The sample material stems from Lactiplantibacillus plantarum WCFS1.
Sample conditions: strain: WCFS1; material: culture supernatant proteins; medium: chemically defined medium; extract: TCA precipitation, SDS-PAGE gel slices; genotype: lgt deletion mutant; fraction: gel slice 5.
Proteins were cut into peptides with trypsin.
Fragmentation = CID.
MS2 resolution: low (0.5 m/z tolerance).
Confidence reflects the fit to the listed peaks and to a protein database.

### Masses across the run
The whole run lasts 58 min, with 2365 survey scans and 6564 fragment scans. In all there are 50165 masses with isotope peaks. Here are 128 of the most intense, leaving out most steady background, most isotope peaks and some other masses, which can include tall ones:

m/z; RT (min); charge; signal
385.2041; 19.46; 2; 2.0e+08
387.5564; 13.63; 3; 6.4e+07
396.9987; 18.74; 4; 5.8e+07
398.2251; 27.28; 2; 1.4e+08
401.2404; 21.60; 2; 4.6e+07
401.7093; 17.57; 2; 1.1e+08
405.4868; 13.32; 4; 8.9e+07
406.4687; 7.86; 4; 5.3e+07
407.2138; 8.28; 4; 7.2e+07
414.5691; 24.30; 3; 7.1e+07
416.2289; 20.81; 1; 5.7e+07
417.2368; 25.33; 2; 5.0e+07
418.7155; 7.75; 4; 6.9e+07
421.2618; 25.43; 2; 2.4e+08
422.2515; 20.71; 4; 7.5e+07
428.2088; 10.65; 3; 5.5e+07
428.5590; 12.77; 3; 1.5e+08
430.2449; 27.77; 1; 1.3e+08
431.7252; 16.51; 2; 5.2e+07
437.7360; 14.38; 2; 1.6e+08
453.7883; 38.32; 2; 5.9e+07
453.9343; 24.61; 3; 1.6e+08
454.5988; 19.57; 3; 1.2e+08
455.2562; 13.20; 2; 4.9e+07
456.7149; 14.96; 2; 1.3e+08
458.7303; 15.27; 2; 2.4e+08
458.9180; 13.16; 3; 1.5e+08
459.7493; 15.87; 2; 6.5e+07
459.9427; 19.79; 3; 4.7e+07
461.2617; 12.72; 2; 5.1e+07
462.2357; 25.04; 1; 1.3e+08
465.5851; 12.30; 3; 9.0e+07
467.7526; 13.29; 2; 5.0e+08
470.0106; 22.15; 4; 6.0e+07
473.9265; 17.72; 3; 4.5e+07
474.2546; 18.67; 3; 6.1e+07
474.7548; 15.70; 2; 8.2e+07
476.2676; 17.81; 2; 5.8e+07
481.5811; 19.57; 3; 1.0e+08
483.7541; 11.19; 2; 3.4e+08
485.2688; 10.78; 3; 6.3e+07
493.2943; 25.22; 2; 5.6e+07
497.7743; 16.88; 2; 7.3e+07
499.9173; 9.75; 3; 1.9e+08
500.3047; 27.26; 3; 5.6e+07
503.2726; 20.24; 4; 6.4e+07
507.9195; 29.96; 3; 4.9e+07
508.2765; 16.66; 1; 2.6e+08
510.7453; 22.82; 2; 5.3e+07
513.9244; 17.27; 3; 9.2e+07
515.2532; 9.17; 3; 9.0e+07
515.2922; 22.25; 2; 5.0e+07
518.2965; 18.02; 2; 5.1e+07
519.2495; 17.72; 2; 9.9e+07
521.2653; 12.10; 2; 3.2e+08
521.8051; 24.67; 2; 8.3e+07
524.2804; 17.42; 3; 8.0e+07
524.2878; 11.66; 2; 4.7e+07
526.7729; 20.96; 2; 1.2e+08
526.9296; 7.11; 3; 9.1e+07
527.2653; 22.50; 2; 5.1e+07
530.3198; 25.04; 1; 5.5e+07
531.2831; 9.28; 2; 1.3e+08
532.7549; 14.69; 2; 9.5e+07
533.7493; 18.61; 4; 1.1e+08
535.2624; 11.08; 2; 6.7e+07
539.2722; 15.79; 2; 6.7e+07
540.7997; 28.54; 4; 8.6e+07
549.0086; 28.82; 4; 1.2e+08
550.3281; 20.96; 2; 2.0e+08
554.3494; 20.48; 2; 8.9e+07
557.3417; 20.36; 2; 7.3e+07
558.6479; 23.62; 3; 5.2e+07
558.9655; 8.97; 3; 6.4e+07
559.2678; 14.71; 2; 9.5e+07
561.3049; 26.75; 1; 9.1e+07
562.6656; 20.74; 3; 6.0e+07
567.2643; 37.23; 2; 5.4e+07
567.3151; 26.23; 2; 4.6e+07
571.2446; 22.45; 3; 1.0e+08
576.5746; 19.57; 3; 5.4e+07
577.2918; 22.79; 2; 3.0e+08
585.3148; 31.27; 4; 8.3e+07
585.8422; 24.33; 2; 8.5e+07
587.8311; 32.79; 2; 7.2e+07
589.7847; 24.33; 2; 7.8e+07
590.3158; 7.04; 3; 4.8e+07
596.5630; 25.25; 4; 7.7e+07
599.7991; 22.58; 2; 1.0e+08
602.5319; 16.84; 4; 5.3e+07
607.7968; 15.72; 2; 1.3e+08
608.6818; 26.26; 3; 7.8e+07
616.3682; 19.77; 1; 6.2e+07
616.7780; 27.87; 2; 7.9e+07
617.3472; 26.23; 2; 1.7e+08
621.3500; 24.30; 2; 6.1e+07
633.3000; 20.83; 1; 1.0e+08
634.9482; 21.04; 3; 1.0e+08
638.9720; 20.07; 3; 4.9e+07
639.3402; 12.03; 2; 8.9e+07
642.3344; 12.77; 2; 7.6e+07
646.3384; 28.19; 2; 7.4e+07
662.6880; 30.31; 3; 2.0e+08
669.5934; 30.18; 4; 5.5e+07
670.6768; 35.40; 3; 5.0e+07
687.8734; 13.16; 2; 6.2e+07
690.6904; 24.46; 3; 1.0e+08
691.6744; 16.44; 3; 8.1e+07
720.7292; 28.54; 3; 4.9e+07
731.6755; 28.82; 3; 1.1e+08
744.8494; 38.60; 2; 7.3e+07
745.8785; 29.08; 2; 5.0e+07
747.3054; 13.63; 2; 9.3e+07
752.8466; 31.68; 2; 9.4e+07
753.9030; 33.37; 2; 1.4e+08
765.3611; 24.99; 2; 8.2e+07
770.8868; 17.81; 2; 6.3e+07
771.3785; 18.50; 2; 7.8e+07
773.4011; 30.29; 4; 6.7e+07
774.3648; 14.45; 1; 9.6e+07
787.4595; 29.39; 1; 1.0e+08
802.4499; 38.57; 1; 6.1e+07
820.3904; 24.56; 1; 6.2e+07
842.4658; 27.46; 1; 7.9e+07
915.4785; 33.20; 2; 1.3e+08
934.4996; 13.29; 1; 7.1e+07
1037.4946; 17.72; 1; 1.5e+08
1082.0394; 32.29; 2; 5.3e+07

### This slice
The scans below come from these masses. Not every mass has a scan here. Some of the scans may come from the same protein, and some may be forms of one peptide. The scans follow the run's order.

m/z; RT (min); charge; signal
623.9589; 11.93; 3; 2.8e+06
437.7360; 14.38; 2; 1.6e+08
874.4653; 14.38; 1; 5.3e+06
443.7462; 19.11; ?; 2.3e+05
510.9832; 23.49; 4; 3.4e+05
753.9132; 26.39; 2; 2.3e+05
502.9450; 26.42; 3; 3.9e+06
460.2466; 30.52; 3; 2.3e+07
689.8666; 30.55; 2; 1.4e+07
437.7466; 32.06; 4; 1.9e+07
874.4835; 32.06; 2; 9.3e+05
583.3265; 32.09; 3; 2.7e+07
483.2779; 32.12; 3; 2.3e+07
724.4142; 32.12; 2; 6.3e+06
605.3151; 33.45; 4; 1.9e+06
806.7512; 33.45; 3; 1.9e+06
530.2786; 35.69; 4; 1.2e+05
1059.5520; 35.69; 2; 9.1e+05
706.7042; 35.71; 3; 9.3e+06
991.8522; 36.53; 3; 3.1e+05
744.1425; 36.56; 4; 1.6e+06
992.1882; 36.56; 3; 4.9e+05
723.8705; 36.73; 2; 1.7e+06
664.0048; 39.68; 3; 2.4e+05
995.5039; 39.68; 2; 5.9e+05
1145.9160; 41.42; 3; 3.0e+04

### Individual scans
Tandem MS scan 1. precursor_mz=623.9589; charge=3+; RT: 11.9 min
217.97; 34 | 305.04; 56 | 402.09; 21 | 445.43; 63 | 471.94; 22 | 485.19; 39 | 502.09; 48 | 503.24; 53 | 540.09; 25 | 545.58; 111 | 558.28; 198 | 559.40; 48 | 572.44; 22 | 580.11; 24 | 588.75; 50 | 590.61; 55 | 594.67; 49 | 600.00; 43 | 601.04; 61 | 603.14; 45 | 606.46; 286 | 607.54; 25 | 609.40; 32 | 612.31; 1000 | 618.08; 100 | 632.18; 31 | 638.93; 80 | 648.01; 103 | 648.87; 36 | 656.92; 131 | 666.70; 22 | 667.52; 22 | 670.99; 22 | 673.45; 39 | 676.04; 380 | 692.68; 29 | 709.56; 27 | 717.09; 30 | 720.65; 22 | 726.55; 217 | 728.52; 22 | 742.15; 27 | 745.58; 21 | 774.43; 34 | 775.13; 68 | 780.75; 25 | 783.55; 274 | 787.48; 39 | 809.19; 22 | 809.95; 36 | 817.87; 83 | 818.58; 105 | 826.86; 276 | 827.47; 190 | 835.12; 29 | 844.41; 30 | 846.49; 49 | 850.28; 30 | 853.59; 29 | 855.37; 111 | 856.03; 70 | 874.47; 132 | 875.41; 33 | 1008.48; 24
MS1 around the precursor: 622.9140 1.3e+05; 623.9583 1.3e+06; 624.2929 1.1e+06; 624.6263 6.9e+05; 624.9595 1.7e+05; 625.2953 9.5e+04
Ion assignments: y_5 = 558.28 | y_6 +D = 673.45 | y_7 +N = 787.48 | y_8 +S = 874.47 | y_10(2+) +SK = 545.58 | y_11(2+) +S = 588.75 | y_13(2+) +SS = 676.04 | y_14(2+) +T = 726.55 | y_15(2+) +N = 783.55 | y_16(2+) +S = 826.86 | y_17(2+) +G = 855.37 | b_2 +C[+57.0215]G = 217.97 | b_3 +S = 305.04 | b_13(2+) = 656.92 | y_16-H2O(2+) = 817.87 | b_4-NH3 = 402.09 | b_13-H2O(2+) = 648.01 | precursor-H2O(3+) = 618.08 | y_5 iso1 = 559.40 | y_8 iso1 = 875.41
Possible identities:
* C[+57.0215]GSNTSSSSKSNDLGLQK (confident)
From: Cystine ABC transporter, substrate binding protein (lp_3209, F9UTB5)

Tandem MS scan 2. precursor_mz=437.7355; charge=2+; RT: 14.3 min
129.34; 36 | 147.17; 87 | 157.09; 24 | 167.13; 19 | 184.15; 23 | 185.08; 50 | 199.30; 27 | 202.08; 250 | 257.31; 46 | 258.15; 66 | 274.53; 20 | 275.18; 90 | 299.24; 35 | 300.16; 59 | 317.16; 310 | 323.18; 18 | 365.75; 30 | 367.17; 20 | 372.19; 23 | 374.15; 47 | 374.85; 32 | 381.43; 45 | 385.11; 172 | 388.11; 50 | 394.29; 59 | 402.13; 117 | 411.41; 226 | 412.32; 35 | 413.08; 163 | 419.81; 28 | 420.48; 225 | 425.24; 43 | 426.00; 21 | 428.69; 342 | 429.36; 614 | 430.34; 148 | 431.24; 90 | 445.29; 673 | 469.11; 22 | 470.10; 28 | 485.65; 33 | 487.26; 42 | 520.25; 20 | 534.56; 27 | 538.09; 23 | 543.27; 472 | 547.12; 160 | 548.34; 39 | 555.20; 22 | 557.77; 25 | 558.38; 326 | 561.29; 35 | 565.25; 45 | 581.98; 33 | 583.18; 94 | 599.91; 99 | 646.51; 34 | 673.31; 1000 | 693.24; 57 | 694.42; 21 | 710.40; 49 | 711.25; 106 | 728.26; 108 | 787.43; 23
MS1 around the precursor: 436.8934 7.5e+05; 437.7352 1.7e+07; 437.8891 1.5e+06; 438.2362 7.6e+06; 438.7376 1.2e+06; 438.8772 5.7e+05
Compared with scan 1, this peptide measures about 995.40 Da lighter. The peaks in common include scan 1's y_5, y_6 and y_7.
Ion assignments: y_1 +K = 147.17 | y_2 +Q = 275.18 | y_4 +GL = 445.29 | y_5 +L = 558.38 | y_6 +D = 673.31 | y_7 +N = 787.43 | b_2 +SN = 202.08 | b_3 +D = 317.16 | b_5 +LG = 487.26 | b_7 +LQ = 728.26 | y_2-NH3 = 258.15 | b_2-H2O = 184.15 | b_2-NH3 = 185.08 | b_3-NH3 = 300.16 | b_4-NH3 = 413.08 | b_5-NH3 = 470.10 | b_7-H2O = 710.40 | b_7-NH3 = 711.25 | precursor-H2O(2+) = 428.69
Possible identities:
* SNDLGLQK (confident)
From: Cystine ABC transporter, substrate binding protein (lp_3209, F9UTB5)

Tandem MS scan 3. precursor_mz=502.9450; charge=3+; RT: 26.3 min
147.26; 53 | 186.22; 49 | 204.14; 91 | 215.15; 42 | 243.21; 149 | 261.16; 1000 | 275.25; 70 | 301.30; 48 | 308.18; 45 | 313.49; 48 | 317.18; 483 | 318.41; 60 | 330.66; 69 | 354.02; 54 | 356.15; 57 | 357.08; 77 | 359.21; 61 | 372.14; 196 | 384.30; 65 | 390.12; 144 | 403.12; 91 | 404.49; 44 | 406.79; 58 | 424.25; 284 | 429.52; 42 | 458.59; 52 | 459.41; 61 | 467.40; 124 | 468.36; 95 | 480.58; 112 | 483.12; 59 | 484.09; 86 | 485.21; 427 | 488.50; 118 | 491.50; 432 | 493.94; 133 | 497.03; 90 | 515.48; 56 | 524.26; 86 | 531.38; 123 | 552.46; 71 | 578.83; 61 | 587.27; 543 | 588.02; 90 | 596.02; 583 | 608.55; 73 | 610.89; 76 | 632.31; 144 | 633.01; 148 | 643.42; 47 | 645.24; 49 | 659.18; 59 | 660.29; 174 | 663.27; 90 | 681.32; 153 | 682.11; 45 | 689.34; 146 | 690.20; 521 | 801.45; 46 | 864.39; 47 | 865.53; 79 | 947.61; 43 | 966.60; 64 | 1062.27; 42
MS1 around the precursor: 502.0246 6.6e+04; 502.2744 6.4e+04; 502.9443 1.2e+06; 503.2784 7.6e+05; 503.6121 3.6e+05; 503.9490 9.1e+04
Ion assignments: y_1 +K = 147.26 | y_2 +G = 204.14 | y_3 +L = 317.18 | y_5 +VD = 531.38 | y_6 +E = 660.29 | y_6(2+) = 330.66 | y_7(2+) +F = 404.49 | y_8 +G = 864.39 | y_11(3+) +KLT = 403.12 | y_12(2+) +G = 632.31 | y_13(2+) +D = 690.20 | b_3 +KDG = 301.30 | b_4(2+) +K = 215.15 | b_9(2+) = 488.50 | b_11(2+) +VD = 596.02 | b_5-H2O = 524.26 | b_11-H2O(2+) or b_11-NH3(2+) = 587.27 | precursor-H2O(3+) = 497.03
Possible identities:
* KDGKLTGFEVDLGK (confident)
From: Cystine ABC transporter, substrate binding protein (lp_3209, F9UTB5)

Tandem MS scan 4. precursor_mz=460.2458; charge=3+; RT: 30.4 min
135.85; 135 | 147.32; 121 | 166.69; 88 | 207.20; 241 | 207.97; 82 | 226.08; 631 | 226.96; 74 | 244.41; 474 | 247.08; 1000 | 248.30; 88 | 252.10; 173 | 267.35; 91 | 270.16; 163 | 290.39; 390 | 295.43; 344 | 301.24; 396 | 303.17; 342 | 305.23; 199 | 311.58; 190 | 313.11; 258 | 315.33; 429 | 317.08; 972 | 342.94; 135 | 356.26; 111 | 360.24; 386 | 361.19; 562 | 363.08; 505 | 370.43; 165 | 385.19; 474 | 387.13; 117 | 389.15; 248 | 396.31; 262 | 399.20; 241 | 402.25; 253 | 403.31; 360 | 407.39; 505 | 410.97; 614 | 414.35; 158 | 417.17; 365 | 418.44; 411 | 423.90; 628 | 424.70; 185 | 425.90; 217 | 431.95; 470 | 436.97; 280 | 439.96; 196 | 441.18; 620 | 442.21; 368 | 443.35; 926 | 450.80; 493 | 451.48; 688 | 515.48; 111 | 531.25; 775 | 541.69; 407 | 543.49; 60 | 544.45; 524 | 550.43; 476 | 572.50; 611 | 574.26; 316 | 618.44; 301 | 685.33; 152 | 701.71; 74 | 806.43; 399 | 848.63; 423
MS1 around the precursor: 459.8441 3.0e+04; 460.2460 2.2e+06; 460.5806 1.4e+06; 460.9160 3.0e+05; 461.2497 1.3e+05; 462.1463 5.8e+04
Relative to scan 3, this peptide measures about 128.10 Da lighter. Recurring here: that scan's y_1, y_3 and y_5.
Ion assignments: y_1 +K = 147.32 | y_3 +LG = 317.08 | y_5 +VD = 531.25 | b_3 +DGK = 301.24 | b_5 +LT = 515.48 | b_7(2+) +GF = 360.24 | b_4-H2O = 396.31 | b_4 or y_4-H2O = 414.35
Possible identities:
* DGKLTGFEVDLGK (confident)
From: Cystine ABC transporter, substrate binding protein (lp_3209, F9UTB5)

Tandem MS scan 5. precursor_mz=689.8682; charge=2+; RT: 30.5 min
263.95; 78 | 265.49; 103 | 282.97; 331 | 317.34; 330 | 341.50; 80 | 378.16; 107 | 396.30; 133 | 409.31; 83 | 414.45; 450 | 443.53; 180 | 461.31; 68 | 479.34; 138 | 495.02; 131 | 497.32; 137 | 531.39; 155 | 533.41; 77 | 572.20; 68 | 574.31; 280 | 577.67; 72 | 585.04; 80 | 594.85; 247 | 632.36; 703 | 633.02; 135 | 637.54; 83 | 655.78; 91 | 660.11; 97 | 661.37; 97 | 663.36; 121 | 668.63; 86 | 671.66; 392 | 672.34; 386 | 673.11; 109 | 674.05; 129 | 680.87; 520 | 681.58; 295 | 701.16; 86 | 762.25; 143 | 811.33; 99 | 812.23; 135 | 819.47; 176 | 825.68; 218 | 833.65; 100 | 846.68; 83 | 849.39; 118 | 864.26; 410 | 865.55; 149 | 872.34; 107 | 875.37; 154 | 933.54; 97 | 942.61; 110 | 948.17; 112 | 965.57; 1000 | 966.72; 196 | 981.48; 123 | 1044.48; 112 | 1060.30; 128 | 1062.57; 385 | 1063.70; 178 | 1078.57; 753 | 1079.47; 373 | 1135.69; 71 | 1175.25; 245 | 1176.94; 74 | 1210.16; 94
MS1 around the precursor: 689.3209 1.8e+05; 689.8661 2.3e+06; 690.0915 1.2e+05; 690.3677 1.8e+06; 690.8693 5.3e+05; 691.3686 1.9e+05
Relative to scan 3, this peptide measures about 128.09 Da lighter. Shared peaks include that scan's y_3, y_5, y_8 and y_12(2+).
Ion assignments: y_3 +LGK = 317.34 | y_5 +VD = 531.39 | y_8 +GFE = 864.26 | y_9 +T = 965.57 | y_10 +L = 1078.57 | y_12(2+) +GK = 632.36 | b_4 = 414.45 | b_6 +TG = 572.20 | b_10 = 1062.57 | b_4-H2O = 396.30 | b_5-H2O = 497.32 | b_10-H2O = 1044.48 | precursor-H2O(2+) = 680.87 | y_9 iso1 = 966.72 | b_10 iso1 = 1063.70 | y_10 iso1 = 1079.47
Possible identities:
* DGKLTGFEVDLGK (confident)
From: Cystine ABC transporter, substrate binding protein (lp_3209, F9UTB5)

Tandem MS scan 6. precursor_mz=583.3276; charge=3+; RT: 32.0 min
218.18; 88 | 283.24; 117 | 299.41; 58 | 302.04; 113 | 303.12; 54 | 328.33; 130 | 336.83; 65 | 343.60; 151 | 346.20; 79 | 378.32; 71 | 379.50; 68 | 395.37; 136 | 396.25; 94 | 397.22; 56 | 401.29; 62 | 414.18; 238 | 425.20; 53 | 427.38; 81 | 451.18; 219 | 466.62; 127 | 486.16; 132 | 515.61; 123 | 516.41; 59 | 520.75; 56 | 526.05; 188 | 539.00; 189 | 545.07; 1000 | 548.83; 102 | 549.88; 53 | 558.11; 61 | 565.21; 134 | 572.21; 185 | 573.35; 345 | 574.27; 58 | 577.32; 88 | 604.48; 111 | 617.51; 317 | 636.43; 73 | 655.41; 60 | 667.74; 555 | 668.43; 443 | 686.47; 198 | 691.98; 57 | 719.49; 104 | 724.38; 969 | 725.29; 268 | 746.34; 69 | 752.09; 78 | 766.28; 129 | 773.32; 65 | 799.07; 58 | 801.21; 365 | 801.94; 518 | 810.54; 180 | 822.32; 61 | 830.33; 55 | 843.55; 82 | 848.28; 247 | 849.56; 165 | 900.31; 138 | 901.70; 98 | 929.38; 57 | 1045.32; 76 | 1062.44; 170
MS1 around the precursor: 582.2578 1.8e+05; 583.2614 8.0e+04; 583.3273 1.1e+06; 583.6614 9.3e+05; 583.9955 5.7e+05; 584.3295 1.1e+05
Against scan 5, the neutral mass is about 369.24 Da heavier. Shared peaks include that scan's b_4, b_6 and b_10. Shifted by that mass: scan 5's y_3 to 686.47 (y_7 here), y_5 to 900.31 (y_9 here).
Ion assignments: y_2 +AK = 218.18 | y_6 = 573.35 | y_7 +L = 686.47 | y_8(2+) +D = 401.29 | y_9 +V = 900.31 | y_9(2+) = 451.18 | y_10(2+) +E = 515.61 | y_12(2+) +GF = 617.51 | y_13(2+) +T = 667.74 | y_14(2+) +L = 724.38 | y_15(3+) +K = 526.05 | y_16(3+) +G = 545.07 | b_4 = 414.18 | b_6 +TG = 572.21 | b_7 +F = 719.49 | b_8 +E = 848.28 | b_10 +VD = 1062.44 | b_15(2+) = 766.28 | b_8-H2O = 830.33 | b_9-H2O = 929.38 | b_16(2+) or y_8 = 801.21 | precursor-H2O(3+) = 577.32 | y_6 iso1 = 574.27
Possible identities:
* DGKLTGFEVDLGKAVAK (confident)
From: Cystine ABC transporter, substrate binding protein (lp_3209, F9UTB5)

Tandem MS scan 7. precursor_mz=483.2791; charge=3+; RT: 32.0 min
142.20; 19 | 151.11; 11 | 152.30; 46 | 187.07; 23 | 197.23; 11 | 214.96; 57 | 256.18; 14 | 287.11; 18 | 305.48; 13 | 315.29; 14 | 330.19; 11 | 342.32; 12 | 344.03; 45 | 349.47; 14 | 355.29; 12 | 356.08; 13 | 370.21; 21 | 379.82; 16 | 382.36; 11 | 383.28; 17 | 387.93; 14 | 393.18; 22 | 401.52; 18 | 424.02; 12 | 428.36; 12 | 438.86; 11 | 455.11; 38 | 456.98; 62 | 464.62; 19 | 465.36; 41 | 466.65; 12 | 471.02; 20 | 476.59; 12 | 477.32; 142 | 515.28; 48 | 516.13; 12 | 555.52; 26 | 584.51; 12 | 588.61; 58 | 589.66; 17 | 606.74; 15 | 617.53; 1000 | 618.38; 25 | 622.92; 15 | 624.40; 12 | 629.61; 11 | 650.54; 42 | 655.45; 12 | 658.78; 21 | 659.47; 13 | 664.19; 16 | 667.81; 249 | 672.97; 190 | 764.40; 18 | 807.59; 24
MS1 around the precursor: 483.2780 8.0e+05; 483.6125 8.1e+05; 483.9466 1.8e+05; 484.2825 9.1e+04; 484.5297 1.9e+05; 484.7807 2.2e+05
Relative to scan 6, the neutral mass is about 300.15 Da lighter. The peaks in common include scan 6's y_10(2+), y_12(2+) and y_13(2+).
Ion assignments: y_10(2+) = 515.28 | y_12(2+) +GF = 617.53 | y_13(2+) +T = 667.81 | b_2 +LT = 214.96 | y_4-H2O = 370.21 | a_2 = 187.07 | precursor-H2O(3+) = 477.32
Possible identities:
* LTGFEVDLGKAVAK (confident)
From: Cystine ABC transporter, substrate binding protein (lp_3209, F9UTB5)

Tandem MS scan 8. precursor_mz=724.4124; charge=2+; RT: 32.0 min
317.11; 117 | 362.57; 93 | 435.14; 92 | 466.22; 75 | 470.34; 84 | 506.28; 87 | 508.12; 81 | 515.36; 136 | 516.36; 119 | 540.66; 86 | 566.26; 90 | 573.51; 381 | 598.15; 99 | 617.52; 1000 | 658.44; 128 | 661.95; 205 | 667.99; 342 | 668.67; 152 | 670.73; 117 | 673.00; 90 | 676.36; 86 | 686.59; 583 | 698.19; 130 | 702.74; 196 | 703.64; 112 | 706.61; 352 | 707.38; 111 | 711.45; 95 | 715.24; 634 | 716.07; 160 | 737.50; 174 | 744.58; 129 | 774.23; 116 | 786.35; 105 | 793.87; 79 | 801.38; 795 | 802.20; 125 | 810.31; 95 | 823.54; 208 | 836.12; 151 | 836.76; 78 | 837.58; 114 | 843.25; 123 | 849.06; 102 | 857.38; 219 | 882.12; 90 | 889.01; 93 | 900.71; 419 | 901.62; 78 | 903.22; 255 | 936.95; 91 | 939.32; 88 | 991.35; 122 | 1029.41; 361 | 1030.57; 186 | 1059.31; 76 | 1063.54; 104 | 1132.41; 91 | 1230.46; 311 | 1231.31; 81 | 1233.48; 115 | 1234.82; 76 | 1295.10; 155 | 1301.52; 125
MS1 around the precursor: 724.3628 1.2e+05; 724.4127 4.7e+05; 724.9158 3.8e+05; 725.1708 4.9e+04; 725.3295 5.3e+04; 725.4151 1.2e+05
The same neutral mass as scan 7, in a different charge state and at about the same time. The peaks in common include that scan's y_10(2+), y_12(2+) and y_13(2+).
Ion assignments: y_3 +VAK = 317.11 | y_6 +GKA = 573.51 | y_7 +L = 686.59 | y_8 +D = 801.38 | y_9 +V = 900.71 | y_10 +E = 1029.41 | y_10(2+) = 515.36 | y_12(2+) +GF = 617.52 | y_13(2+) +T = 667.99 | b_12 = 1230.46 | b_8-H2O = 857.38 | precursor-H2O(2+) = 715.24 | y_8 iso1 = 802.20 | y_9 iso1 = 901.62 | y_10 iso1 = 1030.57 | b_12 iso1 = 1231.31
Possible identities:
* LTGFEVDLGKAVAK (confident)
From: Cystine ABC transporter, substrate binding protein (lp_3209, F9UTB5)

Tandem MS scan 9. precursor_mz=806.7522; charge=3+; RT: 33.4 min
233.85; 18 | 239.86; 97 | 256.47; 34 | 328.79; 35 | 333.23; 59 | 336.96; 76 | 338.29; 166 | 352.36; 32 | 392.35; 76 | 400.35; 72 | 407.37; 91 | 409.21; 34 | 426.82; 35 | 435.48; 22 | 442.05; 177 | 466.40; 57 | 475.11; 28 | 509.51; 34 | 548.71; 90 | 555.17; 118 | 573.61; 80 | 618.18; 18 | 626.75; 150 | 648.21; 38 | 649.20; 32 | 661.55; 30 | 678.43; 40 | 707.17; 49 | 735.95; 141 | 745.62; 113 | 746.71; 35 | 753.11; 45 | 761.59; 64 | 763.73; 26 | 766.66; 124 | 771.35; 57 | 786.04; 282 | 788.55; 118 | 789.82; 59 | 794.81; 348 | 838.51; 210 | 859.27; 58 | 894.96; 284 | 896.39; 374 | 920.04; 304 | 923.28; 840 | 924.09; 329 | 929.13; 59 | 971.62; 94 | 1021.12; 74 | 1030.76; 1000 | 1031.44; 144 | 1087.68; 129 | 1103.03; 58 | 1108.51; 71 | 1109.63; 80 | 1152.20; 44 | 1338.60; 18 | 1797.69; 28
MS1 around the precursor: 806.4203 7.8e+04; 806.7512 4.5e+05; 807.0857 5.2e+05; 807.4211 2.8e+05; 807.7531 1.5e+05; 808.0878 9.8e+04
Ion assignments: y_6 = 766.66 | y_12(2+) = 745.62 | y_14(2+) +EG = 838.51 | y_15(2+) +L = 894.96 | y_16(2+) +G = 923.28 | b_6 = 573.61 | b_20(2+) = 1108.51 | b_11 or y_18(2+) = 1030.76
Possible identities:
* SGTLTIGLEGTFQPYSYRKDGK (probable)
From: Cystine ABC transporter, substrate binding protein (lp_3209, F9UTB5)

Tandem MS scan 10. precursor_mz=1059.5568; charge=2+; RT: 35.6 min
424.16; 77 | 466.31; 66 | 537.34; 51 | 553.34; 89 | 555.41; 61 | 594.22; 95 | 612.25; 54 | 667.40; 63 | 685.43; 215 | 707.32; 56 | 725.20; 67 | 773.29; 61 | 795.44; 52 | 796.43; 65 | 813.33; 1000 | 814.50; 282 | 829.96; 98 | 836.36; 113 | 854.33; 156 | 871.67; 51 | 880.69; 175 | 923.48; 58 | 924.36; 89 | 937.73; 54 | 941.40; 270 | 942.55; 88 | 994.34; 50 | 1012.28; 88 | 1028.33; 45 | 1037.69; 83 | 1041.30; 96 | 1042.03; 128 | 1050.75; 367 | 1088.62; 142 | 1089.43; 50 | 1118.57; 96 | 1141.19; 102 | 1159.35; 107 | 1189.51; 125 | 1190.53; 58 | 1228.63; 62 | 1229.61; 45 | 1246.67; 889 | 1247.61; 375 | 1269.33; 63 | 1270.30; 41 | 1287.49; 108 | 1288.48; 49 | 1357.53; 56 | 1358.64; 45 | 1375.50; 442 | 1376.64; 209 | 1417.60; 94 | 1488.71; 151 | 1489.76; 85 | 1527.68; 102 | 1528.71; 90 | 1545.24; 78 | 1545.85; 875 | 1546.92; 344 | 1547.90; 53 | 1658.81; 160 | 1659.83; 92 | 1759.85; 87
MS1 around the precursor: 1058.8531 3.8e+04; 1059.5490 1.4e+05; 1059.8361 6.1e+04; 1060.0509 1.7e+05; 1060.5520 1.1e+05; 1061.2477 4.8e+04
Ion assignments: y_3 +YRK = 466.31 | y_4 +S = 553.34 | y_6 +PY = 813.33 | y_7 +Q = 941.40 | y_8 +F = 1088.62 | y_9 +T = 1189.51 | y_10 +G = 1246.67 | y_11 +E = 1375.50 | y_12 +L = 1488.71 | y_13 +G = 1545.85 | y_13(2+) = 773.29 | y_14 +I = 1658.81 | y_14(2+) = 829.96 | y_15 +T = 1759.85 | y_15(2+) = 880.69 | y_6-H2O = 795.44 | y_6-NH3 = 796.43 | y_7-H2O = 923.48 | y_7-NH3 = 924.36 | y_10-H2O = 1228.63 | y_11-H2O = 1357.53 | y_13-H2O = 1527.68 | b_6-H2O = 555.41 | b_7-H2O = 612.25 | b_8-H2O = 725.20 | b_9-H2O = 854.33 | b_13-H2O = 1287.49 | precursor-H2O(2+) = 1050.75 | y_6 iso1 = 814.50 | y_7 iso1 = 942.55 | y_8 iso1 = 1089.43 | y_9 iso1 = 1190.53 | y_10 iso1 = 1247.61 | y_11 iso1 = 1376.64 | y_12 iso1 = 1489.76 | y_13-H2O iso1 = 1528.71 | y_13 iso1 = 1546.92 | y_14 iso1 = 1659.83
Possible identities:
* SGTLTIGLEGTFQPYSYRK (confident)
From: Cystine ABC transporter, substrate binding protein (lp_3209, F9UTB5)

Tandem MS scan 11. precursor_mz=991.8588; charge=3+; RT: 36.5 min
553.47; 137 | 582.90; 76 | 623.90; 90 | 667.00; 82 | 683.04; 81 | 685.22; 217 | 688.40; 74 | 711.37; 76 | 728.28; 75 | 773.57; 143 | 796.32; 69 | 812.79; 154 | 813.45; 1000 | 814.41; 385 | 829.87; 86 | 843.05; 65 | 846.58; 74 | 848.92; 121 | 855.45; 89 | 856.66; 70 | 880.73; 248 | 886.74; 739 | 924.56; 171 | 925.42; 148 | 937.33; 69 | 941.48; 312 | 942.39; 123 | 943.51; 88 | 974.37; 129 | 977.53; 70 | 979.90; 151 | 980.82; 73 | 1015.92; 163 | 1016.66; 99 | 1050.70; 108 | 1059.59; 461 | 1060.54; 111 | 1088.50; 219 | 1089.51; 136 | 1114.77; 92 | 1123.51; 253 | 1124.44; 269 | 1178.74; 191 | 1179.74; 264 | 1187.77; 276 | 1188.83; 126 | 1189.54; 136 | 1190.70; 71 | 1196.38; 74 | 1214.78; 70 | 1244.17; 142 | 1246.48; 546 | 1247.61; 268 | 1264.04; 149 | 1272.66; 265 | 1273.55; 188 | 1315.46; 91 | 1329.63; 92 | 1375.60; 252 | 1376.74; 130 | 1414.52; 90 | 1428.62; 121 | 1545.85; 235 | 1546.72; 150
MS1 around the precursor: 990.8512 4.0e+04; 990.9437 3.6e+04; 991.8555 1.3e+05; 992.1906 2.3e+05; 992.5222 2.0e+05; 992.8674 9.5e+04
Against scan 10, this peptide measures about 855.46 Da heavier. Shared peaks include that scan's y_6, y_7, y_8, y_9, y_10, y_11, y_13 and y_13(2+).
Ion assignments: y_6 = 813.45 | y_7 +Q = 941.48 | y_8 +F = 1088.50 | y_9 +T = 1189.54 | y_10 +G = 1246.48 | y_10(2+) = 623.90 | y_11 +E = 1375.60 | y_11(2+) = 688.40 | y_13 +GL = 1545.85 | y_13(2+) = 773.57 | y_18(2+) = 1015.92 | y_19(2+) +S = 1059.59 | y_20(2+) +K = 1123.51 | y_21(2+) +Q = 1187.77 | y_22(2+) +L = 1244.17 | y_23(2+) +G = 1272.66 | y_23(3+) = 848.92 | y_24(3+) +L = 886.74 | b_7 = 728.28 | b_12 = 1214.78 | b_14 +TI = 1428.62 | b_26(2+) = 1414.52 | y_6-NH3 = 796.32 | y_19-H2O(2+) = 1050.70 | y_21-H2O(2+) = 1178.74 | b_7-NH3 = 711.37 | b_17-H2O(2+) = 855.45 | y_14(2+) or y_22(3+) = 829.87 | y_15(2+) or y_24-H2O(3+) = 880.73 | y_6 iso1 = 814.41 | y_7 iso1 = 942.39 | y_8 iso1 = 1089.51 | y_9 iso1 = 1190.70 | y_10 iso1 = 1247.61 | y_11 iso1 = 1376.74 | y_13 iso1 = 1546.72
Possible identities:
* SNDLGLQKSGTLTIGLEGTFQPYSYRK (confident)
From: Cystine ABC transporter, substrate binding protein (lp_3209, F9UTB5)

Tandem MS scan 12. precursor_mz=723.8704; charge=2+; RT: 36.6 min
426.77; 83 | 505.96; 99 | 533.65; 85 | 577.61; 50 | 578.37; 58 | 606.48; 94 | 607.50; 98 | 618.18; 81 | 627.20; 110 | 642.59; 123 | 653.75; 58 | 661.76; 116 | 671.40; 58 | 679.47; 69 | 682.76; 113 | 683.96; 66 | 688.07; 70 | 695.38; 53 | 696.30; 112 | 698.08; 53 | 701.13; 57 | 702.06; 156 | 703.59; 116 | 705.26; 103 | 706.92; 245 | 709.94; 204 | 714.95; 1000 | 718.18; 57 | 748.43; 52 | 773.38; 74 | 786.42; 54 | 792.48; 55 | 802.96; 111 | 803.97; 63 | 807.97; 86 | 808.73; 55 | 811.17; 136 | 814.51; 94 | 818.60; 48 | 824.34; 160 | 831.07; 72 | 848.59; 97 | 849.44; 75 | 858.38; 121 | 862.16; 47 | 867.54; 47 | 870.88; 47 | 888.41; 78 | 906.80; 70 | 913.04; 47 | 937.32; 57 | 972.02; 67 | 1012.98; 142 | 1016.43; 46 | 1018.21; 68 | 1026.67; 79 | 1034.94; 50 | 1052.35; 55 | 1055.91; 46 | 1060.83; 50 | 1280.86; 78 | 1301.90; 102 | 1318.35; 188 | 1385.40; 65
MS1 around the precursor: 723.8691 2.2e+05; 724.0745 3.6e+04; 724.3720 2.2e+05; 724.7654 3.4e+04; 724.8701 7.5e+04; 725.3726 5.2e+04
Ion assignments: -
Possible identities: unidentified

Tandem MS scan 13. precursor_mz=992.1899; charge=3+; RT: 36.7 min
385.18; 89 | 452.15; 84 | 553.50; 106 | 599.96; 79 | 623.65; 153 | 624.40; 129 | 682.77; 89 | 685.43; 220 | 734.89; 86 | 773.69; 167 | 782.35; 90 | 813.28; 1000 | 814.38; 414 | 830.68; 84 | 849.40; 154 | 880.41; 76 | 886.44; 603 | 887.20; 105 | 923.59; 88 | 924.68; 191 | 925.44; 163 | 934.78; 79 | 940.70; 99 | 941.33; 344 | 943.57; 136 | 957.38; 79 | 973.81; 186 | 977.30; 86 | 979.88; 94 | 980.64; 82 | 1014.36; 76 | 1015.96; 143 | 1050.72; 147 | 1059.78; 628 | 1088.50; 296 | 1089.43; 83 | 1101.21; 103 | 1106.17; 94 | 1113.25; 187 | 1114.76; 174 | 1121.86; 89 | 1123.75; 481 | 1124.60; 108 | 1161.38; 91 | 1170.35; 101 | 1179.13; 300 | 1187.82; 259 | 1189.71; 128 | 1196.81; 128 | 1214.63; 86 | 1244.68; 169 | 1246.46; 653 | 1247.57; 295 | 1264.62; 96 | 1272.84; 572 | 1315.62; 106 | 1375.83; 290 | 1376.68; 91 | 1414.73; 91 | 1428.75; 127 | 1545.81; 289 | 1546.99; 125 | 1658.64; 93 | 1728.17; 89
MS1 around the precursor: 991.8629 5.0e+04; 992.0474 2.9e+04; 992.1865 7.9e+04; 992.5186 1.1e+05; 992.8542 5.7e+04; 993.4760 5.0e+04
Ion assignments: y_6 = 813.28 | y_7 +Q = 941.33 | y_8 +F = 1088.50 | y_9 +T = 1189.71 | y_10 +G = 1246.46 | y_11 +E = 1375.83 | y_13 +GL = 1545.81 | y_13(2+) = 773.69 | y_14 +I = 1658.64 | y_15(2+) +T = 880.41 | y_18(2+) +GTL = 1015.96 | y_19(2+) +S = 1059.78 | y_20(2+) +K = 1123.75 | y_21(2+) +Q = 1187.82 | y_23(2+) +GL = 1272.84 | y_24(3+) +L = 886.44 | b_6 = 599.96 | b_12 = 1214.63 | b_13 +T = 1315.62 | b_14 +I = 1428.75 | y_26-NH3(3+) = 957.38 | b_19(2+) or b_9 = 943.57 | y_6 iso1 = 814.38 | y_8 iso1 = 1089.43 | y_10 iso1 = 1247.57 | y_11 iso1 = 1376.68 | y_13 iso1 = 1546.99
Possible identities:
* SNDLGLQKSGTLTIGLEGTFQPYSYRK at M+1 (confident)
From: Cystine ABC transporter, substrate binding protein (lp_3209, F9UTB5)

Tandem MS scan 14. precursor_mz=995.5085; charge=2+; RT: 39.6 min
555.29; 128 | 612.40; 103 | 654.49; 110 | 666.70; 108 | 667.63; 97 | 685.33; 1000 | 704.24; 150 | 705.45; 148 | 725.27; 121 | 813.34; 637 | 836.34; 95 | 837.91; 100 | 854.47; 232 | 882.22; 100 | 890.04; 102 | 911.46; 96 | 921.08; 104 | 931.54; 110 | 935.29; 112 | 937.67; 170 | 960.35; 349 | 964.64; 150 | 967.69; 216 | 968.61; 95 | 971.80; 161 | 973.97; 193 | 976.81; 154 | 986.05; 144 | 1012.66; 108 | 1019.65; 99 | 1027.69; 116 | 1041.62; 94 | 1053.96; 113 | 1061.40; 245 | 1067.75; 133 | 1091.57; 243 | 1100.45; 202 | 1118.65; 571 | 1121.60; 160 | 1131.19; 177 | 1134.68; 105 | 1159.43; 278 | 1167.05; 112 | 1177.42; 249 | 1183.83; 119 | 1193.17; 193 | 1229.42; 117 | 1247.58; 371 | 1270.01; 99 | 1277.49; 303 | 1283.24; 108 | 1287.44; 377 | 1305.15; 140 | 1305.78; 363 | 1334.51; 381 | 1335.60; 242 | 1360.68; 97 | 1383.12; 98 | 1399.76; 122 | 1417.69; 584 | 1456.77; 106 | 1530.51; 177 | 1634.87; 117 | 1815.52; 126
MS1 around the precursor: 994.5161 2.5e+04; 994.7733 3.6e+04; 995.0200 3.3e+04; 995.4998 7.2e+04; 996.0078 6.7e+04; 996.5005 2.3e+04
Compared with scan 10, this peptide measures about 128.10 Da lighter. Moved by the same mass: scan 10's y_6 to 685.33 (y_5 here), y_7 to 813.34 (y_6 here), y_8 to 960.35 (y_7 here), y_9 to 1061.40 (y_8 here), y_10 to 1118.65 (y_9 here).
Ion assignments: y_5 = 685.33 | y_6 +Q = 813.34 | y_7 +F = 960.35 | y_8 +T = 1061.40 | y_9 +G = 1118.65 | y_10 +E = 1247.58 | y_11 +L = 1360.68 | y_12 +G = 1417.69 | y_13 +I = 1530.51 | b_12 = 1177.42 | b_13 +Q = 1305.78 | y_9-H2O = 1100.45 | b_6-H2O = 555.29 | b_7-H2O = 612.40 | b_8-H2O = 725.27 | b_9-H2O = 854.47 | b_10-H2O = 911.46 | b_11-H2O = 1012.66 | b_12-H2O = 1159.43 | b_16-H2O = 1634.87
Possible identities:
* SGTLTIGLEGTFQPYSYR (confident)
From: Cystine ABC transporter, substrate binding protein (lp_3209, F9UTB5)

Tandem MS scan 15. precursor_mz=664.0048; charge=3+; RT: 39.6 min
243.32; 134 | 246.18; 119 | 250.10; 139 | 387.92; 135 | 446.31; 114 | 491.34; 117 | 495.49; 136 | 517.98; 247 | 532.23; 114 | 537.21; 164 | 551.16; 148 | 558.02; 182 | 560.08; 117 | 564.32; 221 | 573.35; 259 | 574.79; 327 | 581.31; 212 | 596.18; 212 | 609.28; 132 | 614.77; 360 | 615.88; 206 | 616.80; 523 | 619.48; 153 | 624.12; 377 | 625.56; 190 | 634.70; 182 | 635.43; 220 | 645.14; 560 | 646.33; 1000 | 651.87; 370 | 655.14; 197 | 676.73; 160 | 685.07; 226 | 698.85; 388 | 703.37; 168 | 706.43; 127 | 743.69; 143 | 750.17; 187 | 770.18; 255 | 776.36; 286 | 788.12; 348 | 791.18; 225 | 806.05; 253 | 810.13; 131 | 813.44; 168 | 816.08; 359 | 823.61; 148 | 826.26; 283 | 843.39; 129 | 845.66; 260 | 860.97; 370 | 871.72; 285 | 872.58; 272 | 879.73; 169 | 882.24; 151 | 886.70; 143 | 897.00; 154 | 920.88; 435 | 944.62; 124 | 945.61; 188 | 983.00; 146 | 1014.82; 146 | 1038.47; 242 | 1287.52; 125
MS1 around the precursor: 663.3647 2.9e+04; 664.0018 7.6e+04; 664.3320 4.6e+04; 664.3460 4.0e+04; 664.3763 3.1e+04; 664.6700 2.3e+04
Ion assignments: y_6 = 813.44 | y_9(2+) +GTF = 560.08 | y_10(2+) +E = 624.12 | y_14(2+) = 816.08 | b_3 +SGT = 246.18 | b_6 +LTI = 573.35
Possible identities:
* SGTLTIGLEGTFQPYSYR (probable)
From: Cystine ABC transporter, substrate binding protein (lp_3209, F9UTB5)

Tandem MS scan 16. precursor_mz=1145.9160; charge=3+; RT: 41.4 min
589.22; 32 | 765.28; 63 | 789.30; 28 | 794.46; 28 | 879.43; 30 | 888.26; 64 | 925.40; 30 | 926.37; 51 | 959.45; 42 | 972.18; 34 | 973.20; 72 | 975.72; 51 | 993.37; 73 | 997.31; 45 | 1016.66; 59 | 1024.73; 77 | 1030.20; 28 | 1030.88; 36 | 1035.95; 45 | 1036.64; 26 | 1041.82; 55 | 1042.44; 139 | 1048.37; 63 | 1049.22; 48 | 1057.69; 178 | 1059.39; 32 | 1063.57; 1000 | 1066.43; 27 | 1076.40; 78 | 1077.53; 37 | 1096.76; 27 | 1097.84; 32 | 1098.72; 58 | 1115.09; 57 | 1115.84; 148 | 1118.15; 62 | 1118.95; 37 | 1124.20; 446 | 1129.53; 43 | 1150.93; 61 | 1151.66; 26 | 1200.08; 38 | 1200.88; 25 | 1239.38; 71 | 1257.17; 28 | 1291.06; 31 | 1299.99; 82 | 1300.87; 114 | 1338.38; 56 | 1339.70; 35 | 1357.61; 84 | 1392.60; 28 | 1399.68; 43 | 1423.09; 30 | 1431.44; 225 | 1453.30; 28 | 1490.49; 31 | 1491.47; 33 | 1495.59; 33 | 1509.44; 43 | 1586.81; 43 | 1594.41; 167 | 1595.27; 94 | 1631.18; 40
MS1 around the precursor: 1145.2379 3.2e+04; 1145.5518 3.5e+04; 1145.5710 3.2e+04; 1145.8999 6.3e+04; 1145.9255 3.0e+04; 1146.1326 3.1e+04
Ion assignments: y_7 = 765.28 | y_8 +N = 879.43 | y_9 +N = 993.37 | y_11 +VM[+15.9949] = 1239.38 | y_12 +V = 1338.38 | y_20(2+) = 1115.09 | y_22(2+) +VA = 1200.08 | y_24(2+) +SL = 1299.99 | y_26(2+) +FD = 1431.44 | y_29(2+) +PTK = 1594.41 | b_29(3+) or y_29(3+) = 1063.57 | y_25(2+) or b_13-H2O = 1357.61
Possible identities:
* FVPTKFDSLVAGLDTNKFDVVM[+15.9949]NNMSETAAR at M+2 (likely)
* FVPTKFDSLVAGLDTN[+0.9840]KFDVVM[+15.9949]NNMSETAAR at M+1 (unlikely)
From: Cystine ABC transporter, substrate binding protein (lp_3209, F9UTB5)

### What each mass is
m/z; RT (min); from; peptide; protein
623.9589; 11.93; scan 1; C[+57.0215]GSNTSSSSKSNDLGLQK; Cystine ABC transporter, substrate binding protein (F9UTB5)
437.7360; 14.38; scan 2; SNDLGLQK; Cystine ABC transporter, substrate binding protein (F9UTB5)
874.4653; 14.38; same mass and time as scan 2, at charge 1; SNDLGLQK; Cystine ABC transporter, substrate binding protein (F9UTB5)
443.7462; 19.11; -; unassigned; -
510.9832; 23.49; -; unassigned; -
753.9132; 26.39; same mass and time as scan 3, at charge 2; KDGKLTGFEVDLGK; Cystine ABC transporter, substrate binding protein (F9UTB5)
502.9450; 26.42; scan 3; KDGKLTGFEVDLGK; Cystine ABC transporter, substrate binding protein (F9UTB5)
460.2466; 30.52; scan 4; DGKLTGFEVDLGK; Cystine ABC transporter, substrate binding protein (F9UTB5)
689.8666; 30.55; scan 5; DGKLTGFEVDLGK; Cystine ABC transporter, substrate binding protein (F9UTB5)
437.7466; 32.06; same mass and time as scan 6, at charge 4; DGKLTGFEVDLGKAVAK; Cystine ABC transporter, substrate binding protein (F9UTB5)
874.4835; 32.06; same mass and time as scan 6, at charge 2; DGKLTGFEVDLGKAVAK; Cystine ABC transporter, substrate binding protein (F9UTB5)
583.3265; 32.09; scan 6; DGKLTGFEVDLGKAVAK; Cystine ABC transporter, substrate binding protein (F9UTB5)
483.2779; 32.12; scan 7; LTGFEVDLGKAVAK; Cystine ABC transporter, substrate binding protein (F9UTB5)
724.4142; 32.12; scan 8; LTGFEVDLGKAVAK; Cystine ABC transporter, substrate binding protein (F9UTB5)
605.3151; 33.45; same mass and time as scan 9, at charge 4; SGTLTIGLEGTFQPYSYRKDGK; Cystine ABC transporter, substrate binding protein (F9UTB5)
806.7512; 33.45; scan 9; SGTLTIGLEGTFQPYSYRKDGK; Cystine ABC transporter, substrate binding protein (F9UTB5)
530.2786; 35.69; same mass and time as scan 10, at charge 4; SGTLTIGLEGTFQPYSYRK; Cystine ABC transporter, substrate binding protein (F9UTB5)
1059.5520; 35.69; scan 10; SGTLTIGLEGTFQPYSYRK; Cystine ABC transporter, substrate binding protein (F9UTB5)
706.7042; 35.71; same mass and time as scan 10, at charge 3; SGTLTIGLEGTFQPYSYRK; Cystine ABC transporter, substrate binding protein (F9UTB5)
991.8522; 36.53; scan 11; SNDLGLQKSGTLTIGLEGTFQPYSYRK; Cystine ABC transporter, substrate binding protein (F9UTB5)
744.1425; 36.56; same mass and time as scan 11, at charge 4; SNDLGLQKSGTLTIGLEGTFQPYSYRK; Cystine ABC transporter, substrate binding protein (F9UTB5)
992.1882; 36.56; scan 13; SNDLGLQKSGTLTIGLEGTFQPYSYRK at M+1; Cystine ABC transporter, substrate binding protein (F9UTB5)
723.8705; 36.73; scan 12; unassigned; -
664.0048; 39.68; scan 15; SGTLTIGLEGTFQPYSYR; Cystine ABC transporter, substrate binding protein (F9UTB5)
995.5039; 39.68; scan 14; SGTLTIGLEGTFQPYSYR; Cystine ABC transporter, substrate binding protein (F9UTB5)
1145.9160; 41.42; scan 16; FVPTKFDSLVAGLDTNKFDVVM[+15.9949]NNMSETAAR at M+2 (uncertain); Cystine ABC transporter, substrate binding protein (F9UTB5)

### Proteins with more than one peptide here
- Scans 1, 2, 3, 4, 5, 6, 7, 8, 9, 10, 11, 13, 14, 15 and 16: 11 peptides of Cystine ABC transporter, substrate binding protein (lp_3209, F9UTB5). These scans cover residues 24-77 and 85-115 of its 267 residues.